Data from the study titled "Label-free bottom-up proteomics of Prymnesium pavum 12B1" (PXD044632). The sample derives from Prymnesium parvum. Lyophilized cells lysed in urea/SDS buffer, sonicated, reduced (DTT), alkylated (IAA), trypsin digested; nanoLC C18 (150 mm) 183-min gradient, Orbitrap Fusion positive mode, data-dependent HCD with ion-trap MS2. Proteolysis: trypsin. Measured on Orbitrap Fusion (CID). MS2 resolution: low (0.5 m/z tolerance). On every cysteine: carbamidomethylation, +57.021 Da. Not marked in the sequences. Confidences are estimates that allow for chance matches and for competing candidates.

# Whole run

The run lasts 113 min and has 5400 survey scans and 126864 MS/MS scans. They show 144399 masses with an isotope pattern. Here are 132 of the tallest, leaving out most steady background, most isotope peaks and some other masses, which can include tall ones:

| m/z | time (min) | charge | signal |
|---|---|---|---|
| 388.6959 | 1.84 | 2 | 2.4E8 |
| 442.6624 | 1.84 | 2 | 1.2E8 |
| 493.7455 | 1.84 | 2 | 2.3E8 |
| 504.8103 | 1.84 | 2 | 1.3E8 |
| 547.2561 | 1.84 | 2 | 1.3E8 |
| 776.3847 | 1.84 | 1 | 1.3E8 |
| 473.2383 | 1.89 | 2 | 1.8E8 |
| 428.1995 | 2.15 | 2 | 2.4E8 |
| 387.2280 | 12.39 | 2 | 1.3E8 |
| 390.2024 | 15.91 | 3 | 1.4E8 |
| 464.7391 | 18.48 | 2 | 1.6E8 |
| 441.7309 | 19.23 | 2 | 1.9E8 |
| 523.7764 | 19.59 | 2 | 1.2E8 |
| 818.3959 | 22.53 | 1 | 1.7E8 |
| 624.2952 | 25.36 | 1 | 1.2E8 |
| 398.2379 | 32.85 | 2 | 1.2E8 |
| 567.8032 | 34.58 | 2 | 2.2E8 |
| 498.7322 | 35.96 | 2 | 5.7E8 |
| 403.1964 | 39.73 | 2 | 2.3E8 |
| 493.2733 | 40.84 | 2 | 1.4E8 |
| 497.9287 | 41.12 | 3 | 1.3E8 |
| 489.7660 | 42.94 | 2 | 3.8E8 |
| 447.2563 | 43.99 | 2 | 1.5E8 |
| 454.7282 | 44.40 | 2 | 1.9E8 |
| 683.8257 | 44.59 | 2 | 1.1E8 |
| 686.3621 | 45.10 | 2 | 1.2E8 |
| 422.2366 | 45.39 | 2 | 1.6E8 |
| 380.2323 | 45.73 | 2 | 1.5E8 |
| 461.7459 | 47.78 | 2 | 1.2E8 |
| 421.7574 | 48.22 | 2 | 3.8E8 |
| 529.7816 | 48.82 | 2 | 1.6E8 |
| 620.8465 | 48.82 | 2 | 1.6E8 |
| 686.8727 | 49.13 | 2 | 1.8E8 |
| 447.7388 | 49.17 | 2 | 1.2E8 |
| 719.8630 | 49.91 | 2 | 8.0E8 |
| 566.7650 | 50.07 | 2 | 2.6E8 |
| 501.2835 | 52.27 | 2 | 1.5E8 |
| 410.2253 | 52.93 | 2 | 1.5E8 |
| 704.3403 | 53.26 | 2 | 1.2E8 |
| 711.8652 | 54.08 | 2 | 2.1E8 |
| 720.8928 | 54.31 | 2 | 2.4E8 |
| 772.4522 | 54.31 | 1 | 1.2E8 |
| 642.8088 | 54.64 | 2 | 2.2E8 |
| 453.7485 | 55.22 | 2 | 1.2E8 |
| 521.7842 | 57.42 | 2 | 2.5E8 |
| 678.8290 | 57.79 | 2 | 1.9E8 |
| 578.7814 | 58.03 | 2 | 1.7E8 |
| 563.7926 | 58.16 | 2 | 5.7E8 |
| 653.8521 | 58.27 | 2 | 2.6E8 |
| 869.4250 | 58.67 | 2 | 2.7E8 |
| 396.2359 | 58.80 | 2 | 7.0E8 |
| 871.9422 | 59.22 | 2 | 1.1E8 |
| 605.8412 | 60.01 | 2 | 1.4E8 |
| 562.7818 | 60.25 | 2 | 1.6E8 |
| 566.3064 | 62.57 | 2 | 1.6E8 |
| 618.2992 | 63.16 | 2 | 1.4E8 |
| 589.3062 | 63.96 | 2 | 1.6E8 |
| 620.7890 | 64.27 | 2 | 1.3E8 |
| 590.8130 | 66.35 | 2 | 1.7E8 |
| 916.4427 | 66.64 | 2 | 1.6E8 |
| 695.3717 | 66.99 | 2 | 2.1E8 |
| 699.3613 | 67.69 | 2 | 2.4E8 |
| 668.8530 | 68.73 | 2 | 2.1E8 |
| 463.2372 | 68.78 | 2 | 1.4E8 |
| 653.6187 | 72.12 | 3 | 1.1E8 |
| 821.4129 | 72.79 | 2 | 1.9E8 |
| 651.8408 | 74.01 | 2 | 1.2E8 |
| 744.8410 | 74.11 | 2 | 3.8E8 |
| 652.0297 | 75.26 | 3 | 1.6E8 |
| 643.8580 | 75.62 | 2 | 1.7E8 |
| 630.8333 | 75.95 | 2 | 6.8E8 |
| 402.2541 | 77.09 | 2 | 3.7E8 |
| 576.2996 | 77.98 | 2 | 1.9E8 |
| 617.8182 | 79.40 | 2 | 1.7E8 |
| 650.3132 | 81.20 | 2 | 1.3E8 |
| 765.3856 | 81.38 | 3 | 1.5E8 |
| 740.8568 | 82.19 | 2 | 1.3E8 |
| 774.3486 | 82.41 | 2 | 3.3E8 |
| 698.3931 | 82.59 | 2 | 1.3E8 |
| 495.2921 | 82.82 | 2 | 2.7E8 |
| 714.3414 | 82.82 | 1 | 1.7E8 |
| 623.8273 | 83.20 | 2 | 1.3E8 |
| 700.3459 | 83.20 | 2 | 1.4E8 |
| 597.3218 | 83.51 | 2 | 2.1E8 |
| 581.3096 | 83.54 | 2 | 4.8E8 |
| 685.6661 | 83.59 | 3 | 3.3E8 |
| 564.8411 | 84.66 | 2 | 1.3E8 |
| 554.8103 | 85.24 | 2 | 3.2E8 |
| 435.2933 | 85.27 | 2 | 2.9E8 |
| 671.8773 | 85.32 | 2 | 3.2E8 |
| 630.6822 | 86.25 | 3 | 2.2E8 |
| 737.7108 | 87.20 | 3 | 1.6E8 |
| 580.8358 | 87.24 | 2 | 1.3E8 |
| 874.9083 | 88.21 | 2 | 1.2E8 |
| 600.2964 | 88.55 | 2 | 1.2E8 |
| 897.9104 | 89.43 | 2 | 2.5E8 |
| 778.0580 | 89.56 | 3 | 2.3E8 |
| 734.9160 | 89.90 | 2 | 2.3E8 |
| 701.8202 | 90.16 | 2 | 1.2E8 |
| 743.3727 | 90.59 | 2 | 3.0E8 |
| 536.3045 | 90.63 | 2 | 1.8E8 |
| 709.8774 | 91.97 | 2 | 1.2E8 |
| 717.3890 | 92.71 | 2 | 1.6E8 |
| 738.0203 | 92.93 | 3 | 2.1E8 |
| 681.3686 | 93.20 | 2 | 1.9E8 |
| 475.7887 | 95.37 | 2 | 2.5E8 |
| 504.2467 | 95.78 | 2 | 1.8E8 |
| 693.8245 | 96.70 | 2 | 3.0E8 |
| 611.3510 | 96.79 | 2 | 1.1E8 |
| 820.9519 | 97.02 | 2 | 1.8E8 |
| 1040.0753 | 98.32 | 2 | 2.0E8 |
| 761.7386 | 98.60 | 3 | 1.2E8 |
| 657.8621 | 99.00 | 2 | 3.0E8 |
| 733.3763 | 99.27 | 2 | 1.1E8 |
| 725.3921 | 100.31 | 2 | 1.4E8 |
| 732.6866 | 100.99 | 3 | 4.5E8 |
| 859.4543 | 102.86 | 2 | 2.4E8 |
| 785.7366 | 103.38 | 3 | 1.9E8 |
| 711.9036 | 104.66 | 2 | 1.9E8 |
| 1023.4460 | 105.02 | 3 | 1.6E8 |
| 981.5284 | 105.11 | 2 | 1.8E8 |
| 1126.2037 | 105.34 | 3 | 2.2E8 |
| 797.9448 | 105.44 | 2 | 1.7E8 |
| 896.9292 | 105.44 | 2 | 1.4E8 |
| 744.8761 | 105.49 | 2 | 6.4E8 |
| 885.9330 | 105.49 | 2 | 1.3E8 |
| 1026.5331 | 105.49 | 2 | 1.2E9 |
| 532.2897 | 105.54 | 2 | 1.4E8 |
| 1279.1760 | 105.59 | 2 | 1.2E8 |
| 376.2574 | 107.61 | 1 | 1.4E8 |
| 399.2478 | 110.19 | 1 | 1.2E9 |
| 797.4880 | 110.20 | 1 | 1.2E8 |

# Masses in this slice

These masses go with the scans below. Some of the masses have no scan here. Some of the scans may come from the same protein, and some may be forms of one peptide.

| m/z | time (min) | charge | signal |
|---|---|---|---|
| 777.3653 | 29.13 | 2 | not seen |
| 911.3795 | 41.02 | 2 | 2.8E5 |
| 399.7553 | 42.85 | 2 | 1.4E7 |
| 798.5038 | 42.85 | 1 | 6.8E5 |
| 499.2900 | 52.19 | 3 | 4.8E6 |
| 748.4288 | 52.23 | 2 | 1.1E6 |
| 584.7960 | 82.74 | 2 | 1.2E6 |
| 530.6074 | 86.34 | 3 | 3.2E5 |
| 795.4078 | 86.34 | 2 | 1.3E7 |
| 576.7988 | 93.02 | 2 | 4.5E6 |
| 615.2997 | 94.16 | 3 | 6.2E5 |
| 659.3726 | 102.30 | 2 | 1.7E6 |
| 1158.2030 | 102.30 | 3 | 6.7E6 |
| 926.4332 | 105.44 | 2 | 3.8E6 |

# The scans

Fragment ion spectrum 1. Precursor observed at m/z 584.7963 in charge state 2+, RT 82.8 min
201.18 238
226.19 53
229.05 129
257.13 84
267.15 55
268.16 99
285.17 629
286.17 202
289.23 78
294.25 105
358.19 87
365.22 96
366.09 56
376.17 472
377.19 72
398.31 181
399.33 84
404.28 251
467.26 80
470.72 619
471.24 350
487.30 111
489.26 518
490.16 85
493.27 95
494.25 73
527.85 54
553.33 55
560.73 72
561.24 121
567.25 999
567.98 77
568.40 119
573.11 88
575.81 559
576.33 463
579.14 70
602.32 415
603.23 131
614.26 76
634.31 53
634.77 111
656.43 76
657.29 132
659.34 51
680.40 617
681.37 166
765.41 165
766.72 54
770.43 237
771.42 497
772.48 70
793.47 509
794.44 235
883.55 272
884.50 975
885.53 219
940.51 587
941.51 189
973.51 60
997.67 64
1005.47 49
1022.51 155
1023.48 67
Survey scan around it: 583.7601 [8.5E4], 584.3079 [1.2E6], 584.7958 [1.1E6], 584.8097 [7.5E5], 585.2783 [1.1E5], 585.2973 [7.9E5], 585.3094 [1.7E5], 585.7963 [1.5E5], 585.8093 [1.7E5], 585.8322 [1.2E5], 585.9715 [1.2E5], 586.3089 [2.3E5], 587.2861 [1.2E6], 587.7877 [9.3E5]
Explained peaks: a2 or y2-NH3 = 201.18; b2 = 229.05; y3 = 289.23; b3-H2O = 358.19; b3 = 376.17; b3 isotope = 377.19; y4 = 404.28; y8++ = 470.72; b4 = 489.26; b4 isotope = 490.16; y5 = 567.25; p-H2O++ = 575.81; b5 = 602.32; b5 isotope = 603.23; y6 = 680.40; y6 isotope = 681.37; b6 = 765.41; y7 = 793.47; y7 isotope = 794.44; y8 = 940.51; y8 isotope = 941.51; b9-NH3 = 1005.47; b9 = 1022.51; b9 isotope = 1023.48
Interpretation: DIM[Oxidation]ILYDAAK (0.99)
Source protein: Uncharacterized protein (AB1Y20_008381, A0AB34IT27)

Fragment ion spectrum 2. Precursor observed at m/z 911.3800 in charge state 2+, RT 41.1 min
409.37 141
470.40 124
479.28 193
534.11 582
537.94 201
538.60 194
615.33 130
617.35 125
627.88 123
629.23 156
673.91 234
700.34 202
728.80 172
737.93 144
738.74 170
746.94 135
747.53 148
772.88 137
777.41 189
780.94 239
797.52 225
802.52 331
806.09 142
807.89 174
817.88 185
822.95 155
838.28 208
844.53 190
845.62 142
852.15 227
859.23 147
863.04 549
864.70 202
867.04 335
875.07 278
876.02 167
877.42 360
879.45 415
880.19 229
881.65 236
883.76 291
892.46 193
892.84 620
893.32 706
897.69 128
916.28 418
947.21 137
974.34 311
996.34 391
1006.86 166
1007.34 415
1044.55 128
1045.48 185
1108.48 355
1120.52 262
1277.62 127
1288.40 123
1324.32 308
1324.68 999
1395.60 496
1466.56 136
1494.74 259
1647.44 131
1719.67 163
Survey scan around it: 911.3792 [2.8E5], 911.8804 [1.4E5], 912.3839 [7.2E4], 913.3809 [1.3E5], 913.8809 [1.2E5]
Explained peaks: b4-H2O = 409.37; a5 = 470.40; y4 = 534.11; y6 = 777.41; b8-H2O or y14++ = 797.52; y7 = 892.46; y8 = 1007.34; b10 = 1045.48; y9 = 1108.48; y11 = 1324.68; y12 = 1395.60; y13 = 1494.74
Interpretation: EVVVASETDDDQDEDR (0.99)
Source protein: Uncharacterized protein (AB1Y20_008381, A0AB34IT27)

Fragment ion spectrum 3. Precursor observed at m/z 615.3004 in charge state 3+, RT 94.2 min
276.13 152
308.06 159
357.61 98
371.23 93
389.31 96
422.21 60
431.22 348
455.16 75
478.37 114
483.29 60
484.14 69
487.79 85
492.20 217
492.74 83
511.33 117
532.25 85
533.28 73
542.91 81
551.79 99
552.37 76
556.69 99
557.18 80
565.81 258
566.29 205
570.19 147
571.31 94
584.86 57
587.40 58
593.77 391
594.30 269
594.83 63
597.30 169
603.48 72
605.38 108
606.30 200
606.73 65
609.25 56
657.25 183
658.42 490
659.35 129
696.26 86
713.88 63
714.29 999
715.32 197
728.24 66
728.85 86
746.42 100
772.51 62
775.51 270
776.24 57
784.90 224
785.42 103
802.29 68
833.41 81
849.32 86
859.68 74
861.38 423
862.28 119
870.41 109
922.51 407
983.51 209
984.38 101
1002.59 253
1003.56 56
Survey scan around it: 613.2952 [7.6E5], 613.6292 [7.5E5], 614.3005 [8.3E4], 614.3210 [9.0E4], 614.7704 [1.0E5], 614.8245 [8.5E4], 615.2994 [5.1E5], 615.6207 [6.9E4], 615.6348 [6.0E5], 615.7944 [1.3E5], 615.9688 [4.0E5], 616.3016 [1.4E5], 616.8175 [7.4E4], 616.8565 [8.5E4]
Explained peaks: b2 = 276.13; y6++ = 357.61; b3-H2O = 371.23; b3 = 389.31; y7++ = 431.22; b9-H2O++ = 483.29; y8++ = 487.79; b9++ = 492.20; b10++ = 565.81; y4 = 570.19; y10-H2O++ = 584.86; b5 = 587.40; y10++ = 593.77; p-H2O+++ = 609.25; y5 = 657.25; b6 = 658.42; b6 isotope = 659.35; y6-H2O = 696.26; y6 = 714.29; y6 isotope = 715.32; y13++ = 728.24; y14++ = 784.90; b15++ or y15++ = 849.32; y7 = 861.38; y7 isotope = 862.28; b8 = 870.41; b9 = 983.51; b9 isotope = 984.38
Interpretation: FKLPTAPDLFGSM[Oxidation]EM[Oxidation]K (0.99)
Source protein: Uncharacterized protein (AB1Y20_008381, A0AB34IT27)

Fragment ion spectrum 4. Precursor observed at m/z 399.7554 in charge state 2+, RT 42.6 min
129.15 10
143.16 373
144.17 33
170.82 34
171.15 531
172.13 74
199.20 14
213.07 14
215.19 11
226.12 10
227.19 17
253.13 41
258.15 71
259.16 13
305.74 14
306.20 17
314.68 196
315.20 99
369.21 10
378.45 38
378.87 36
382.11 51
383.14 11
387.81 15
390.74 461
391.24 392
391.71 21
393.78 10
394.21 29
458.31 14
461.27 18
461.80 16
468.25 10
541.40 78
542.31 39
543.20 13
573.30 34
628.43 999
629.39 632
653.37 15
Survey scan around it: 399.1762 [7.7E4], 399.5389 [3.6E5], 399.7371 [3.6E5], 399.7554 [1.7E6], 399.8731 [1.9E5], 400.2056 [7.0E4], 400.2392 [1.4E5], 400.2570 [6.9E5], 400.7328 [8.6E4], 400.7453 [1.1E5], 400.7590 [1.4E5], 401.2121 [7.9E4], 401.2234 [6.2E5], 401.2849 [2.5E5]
Explained peaks: a2 = 143.16; b2 = 171.15; b3 = 258.15; y6++ = 314.68; p-H2O++ = 390.74; y5 = 541.40; y6 = 628.43
Interpretation: AVSPLLAK (0.85) / something else (0.15)
Source protein: Uncharacterized protein (AB1Y20_008381, A0AB34IT27)

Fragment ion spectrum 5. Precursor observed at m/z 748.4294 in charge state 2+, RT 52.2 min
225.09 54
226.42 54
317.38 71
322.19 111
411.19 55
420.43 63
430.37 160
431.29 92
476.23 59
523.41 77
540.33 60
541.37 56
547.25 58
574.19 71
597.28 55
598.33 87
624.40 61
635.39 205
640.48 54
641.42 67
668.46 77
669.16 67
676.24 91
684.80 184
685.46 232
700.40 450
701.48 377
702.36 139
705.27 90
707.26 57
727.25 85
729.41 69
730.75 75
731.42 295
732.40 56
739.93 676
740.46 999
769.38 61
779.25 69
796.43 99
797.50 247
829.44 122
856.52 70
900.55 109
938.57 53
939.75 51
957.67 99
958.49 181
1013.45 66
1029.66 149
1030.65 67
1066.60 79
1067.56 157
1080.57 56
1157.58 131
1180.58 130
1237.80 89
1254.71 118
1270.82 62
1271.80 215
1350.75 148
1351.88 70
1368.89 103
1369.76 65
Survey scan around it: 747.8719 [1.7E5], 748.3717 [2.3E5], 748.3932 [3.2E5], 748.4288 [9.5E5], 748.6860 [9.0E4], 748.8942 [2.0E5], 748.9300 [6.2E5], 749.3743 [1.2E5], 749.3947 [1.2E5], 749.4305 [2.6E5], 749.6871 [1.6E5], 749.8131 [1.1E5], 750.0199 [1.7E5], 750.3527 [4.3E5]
Explained peaks: y3 = 317.38; b3-H2O = 322.19; y4 = 430.37; y5-H2O = 540.33; b6 = 640.48; y13++ = 684.80; a8 = 797.50; y8 = 856.52; b9 = 938.57; y9 = 957.67; b10 = 1066.60; y12 = 1270.82; y13-NH3 = 1350.75; y13-NH3 isotope = 1351.88
Interpretation: KPNQATQGLQLGLK (0.99)
Source protein: PDZ domain-containing protein (AB1Y20_020239, A0AB34JUI5)

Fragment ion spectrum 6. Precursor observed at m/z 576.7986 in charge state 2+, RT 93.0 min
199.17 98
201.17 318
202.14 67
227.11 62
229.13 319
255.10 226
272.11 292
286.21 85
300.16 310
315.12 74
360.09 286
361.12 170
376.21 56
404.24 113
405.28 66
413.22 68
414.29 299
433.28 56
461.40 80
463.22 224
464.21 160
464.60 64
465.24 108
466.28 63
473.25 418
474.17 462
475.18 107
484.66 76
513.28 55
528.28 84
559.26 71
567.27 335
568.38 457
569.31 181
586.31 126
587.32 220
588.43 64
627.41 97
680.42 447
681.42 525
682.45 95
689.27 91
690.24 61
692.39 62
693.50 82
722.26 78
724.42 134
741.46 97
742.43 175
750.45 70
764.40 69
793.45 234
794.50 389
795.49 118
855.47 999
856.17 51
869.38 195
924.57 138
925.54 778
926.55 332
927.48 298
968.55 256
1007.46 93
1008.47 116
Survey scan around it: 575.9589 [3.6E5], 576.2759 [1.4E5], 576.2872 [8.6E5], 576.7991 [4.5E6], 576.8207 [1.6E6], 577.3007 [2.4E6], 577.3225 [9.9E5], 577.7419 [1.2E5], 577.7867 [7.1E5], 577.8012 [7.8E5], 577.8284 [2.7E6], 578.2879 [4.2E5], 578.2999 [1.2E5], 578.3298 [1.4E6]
Relative to scan 1, the neutral mass is about 16.00 Da lighter. Shared peaks include that scan's b2, y4, y5, y6 and y7. Moved by the same mass: scan 1's b3 to 360.09, b4 to 473.25, b5 to 586.31, y8 to 924.57.
Explained peaks: a2 = 201.17; b2 = 229.13; y3-NH3 = 272.11; b3 = 360.09; y4 = 404.24; b4 = 473.25; y5 = 567.27; b5 = 586.31; y6 = 680.42; y7 = 793.45; y8 = 924.57
Interpretation: DIMILYDAAK (0.99)
Source protein: Uncharacterized protein (AB1Y20_008381, A0AB34IT27)

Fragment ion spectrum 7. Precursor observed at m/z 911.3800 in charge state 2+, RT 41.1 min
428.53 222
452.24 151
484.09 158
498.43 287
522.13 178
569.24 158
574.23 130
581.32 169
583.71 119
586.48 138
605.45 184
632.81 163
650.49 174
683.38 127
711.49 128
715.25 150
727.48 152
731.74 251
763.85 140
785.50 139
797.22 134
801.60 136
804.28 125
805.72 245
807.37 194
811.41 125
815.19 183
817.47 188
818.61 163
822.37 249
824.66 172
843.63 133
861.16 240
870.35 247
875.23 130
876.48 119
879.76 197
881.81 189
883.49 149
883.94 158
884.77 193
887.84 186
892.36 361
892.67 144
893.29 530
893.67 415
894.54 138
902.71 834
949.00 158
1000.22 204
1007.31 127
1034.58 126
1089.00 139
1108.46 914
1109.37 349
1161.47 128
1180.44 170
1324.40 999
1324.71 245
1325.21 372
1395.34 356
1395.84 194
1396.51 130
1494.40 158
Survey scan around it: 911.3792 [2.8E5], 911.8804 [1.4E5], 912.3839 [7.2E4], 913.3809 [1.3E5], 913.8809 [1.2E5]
Same precursor as scan 2 and at about the same time. Shared peaks include that scan's y7, y8, y9, y11 and y12.
Explained peaks: b5 = 498.43; y7 = 892.36; p-H2O++ = 902.71; y8 = 1007.31; y9 = 1108.46; y9 isotope = 1109.37; y11 = 1324.40; y12 = 1395.34
Interpretation: EVVVASETDDDQDEDR (0.90)
Source protein: Uncharacterized protein (AB1Y20_008381, A0AB34IT27)

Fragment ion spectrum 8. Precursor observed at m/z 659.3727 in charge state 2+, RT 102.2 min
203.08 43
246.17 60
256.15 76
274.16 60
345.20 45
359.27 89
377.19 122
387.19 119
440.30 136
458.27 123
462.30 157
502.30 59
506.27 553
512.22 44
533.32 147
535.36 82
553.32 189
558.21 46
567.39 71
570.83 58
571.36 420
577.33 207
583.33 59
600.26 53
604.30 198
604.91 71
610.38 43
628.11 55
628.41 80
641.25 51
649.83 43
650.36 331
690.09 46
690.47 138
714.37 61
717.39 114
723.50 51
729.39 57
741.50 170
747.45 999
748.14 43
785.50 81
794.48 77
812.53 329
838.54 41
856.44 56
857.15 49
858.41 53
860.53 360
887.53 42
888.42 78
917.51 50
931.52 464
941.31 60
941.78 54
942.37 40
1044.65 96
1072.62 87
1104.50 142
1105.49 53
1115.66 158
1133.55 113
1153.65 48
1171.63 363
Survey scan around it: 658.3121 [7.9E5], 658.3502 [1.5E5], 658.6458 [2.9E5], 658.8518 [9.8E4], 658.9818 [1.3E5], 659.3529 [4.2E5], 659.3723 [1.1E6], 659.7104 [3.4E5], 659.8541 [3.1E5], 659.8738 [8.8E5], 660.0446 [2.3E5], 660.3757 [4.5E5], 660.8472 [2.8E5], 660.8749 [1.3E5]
Explained peaks: b2 = 203.08; b3-H2O = 256.15; b3 = 274.16; a4 or y3-H2O = 359.27; y3 = 377.19; b4 = 387.19; b5-H2O = 440.30; b5 = 458.27; y4 = 506.27; b6-H2O = 553.32; b6 = 571.36; y5 = 577.33; b7-H2O = 610.38; b7 = 628.41; p-H2O++ = 650.36; y6 = 690.47; b8-H2O = 723.50; y7-H2O = 729.39; b8 = 741.50; y7 = 747.45; b9-H2O = 794.48; b9 = 812.53; y8 = 860.53; y9 = 931.52; y10 = 1044.65; b11 = 1072.62; y11 = 1115.66; b12-H2O = 1153.65; b12 = 1171.63
Interpretation: TTAIALGIAEMVK (0.99)
Source protein: Uncharacterized protein (AB1Y20_008381, A0AB34IT27)

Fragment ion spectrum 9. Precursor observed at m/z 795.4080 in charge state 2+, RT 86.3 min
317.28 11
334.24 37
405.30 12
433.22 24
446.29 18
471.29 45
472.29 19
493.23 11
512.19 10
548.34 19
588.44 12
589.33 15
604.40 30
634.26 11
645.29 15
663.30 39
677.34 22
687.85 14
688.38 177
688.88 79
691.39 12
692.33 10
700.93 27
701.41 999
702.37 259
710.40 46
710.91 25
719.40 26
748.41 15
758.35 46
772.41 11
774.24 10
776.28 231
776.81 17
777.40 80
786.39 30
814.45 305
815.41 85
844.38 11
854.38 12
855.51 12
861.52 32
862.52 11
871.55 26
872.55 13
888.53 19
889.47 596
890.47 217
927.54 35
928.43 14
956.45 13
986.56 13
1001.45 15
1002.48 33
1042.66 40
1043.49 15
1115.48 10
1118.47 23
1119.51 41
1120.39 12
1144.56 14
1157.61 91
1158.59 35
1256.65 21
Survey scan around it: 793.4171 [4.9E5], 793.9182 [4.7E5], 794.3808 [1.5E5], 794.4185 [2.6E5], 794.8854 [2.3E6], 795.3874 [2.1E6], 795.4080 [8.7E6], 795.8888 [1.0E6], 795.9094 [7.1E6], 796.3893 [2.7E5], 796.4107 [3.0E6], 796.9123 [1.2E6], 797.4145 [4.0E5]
Explained peaks: b3 = 334.24; b4 = 433.22; y6 = 604.40; b6 = 663.30; y7 = 701.41; y7 isotope = 702.37; y13++ = 710.40; b7-H2O = 758.35; b7 = 776.28; p-H2O++ = 786.39; y8 = 814.45; y8 isotope = 815.41; a8 = 861.52; b8-H2O = 871.55; b8-H2O isotope = 872.55; b8 = 889.47; b8 isotope = 890.47; y9 = 927.54; y9 isotope = 928.43; y10 = 1042.66; y11 = 1157.61; y11 isotope = 1158.59; y12 = 1256.65
Interpretation: AVYVDDILPGTEAAR (0.99)
Source protein: PDZ domain-containing protein (AB1Y20_020239, A0AB34JUI5)

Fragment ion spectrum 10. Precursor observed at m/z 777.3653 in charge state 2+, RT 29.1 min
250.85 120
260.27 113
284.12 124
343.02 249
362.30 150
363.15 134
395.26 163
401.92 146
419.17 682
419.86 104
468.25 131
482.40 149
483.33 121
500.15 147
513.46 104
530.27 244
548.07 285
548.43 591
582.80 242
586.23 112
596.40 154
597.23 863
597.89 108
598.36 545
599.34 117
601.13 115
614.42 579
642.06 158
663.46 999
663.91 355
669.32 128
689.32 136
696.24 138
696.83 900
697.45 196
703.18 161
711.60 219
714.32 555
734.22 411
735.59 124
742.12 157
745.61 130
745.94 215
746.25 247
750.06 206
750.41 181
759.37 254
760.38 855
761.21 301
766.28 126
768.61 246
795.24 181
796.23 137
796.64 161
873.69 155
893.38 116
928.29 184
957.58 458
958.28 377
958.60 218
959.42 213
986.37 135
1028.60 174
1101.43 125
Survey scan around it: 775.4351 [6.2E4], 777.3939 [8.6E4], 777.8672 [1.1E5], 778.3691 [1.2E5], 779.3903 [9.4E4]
Explained peaks: no ion series assigned
Interpretation: unassigned

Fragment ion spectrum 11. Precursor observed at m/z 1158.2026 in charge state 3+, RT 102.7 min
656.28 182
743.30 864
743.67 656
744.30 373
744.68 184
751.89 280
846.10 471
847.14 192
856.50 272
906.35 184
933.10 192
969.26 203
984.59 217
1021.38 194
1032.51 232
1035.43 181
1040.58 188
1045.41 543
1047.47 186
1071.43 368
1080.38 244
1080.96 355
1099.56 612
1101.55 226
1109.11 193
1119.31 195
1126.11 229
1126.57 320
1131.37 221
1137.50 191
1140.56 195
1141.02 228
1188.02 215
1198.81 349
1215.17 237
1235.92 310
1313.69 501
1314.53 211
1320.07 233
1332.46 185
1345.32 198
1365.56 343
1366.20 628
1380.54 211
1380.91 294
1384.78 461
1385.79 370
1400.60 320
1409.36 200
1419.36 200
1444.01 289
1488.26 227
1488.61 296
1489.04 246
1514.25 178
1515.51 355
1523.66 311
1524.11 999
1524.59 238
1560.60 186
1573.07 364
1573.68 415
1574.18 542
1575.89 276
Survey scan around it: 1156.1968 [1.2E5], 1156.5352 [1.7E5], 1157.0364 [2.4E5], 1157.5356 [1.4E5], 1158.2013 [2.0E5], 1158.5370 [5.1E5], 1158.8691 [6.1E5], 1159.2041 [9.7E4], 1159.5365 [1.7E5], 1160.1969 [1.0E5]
Explained peaks: y6 = 656.28; y7 = 743.30; y8 = 856.50; y9 = 984.59; y19++ = 1035.43; b10 or b19++ = 1045.41; b20++ = 1080.96; y10 = 1099.56; y11 = 1198.81; y12 = 1313.69; y12 isotope = 1314.53; b25++ = 1365.56; y25++ = 1380.54; y13 = 1384.78; y13 isotope = 1385.79; b26++ = 1409.36; y27++ = 1488.61; b28++ or b14-NH3 = 1515.51; y28++ = 1524.11; y29++ = 1573.68
Interpretation: EVVVASETDDDQDEDRDGIADVDQISPDALLK (0.90)
Source protein: Uncharacterized protein (AB1Y20_008381, A0AB34IT27)

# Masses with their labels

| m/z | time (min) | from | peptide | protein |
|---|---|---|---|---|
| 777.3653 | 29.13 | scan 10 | unlabelled | - |
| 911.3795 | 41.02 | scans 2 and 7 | EVVVASETDDDQDEDR | Uncharacterized protein (A0AB34IT27) |
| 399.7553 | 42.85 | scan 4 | AVSPLLAK | Uncharacterized protein (A0AB34IT27) |
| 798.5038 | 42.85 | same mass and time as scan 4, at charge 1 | AVSPLLAK | Uncharacterized protein (A0AB34IT27) |
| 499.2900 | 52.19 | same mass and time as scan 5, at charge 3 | KPNQATQGLQLGLK | PDZ domain-containing protein (A0AB34JUI5) |
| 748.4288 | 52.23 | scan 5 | KPNQATQGLQLGLK | PDZ domain-containing protein (A0AB34JUI5) |
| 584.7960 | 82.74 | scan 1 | DIM[Oxidation]ILYDAAK | Uncharacterized protein (A0AB34IT27) |
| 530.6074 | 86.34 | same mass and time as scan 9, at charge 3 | AVYVDDILPGTEAAR | PDZ domain-containing protein (A0AB34JUI5) |
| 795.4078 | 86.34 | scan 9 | AVYVDDILPGTEAAR | PDZ domain-containing protein (A0AB34JUI5) |
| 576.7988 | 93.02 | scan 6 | DIMILYDAAK | Uncharacterized protein (A0AB34IT27) |
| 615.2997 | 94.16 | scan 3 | FKLPTAPDLFGSM[Oxidation]EM[Oxidation]K | Uncharacterized protein (A0AB34IT27) |
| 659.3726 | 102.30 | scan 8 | TTAIALGIAEMVK | Uncharacterized protein (A0AB34IT27) |
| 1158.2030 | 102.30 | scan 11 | EVVVASETDDDQDEDRDGIADVDQISPDALLK | Uncharacterized protein (A0AB34IT27) |
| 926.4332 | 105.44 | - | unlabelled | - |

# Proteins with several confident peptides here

- Scans 1, 2, 3, 4, 6, 7, 8 and 11: 6 peptides of Uncharacterized protein (AB1Y20_008381, A0AB34IT27). These scans cover residues 7-22, 134-175, 216-228 and 234-241 of its 378 residues.
- Scans 5 and 9: 2 peptides of PDZ domain-containing protein (AB1Y20_020239, A0AB34JUI5). These scans cover residues 70-83 and 91-105 of its 205 residues.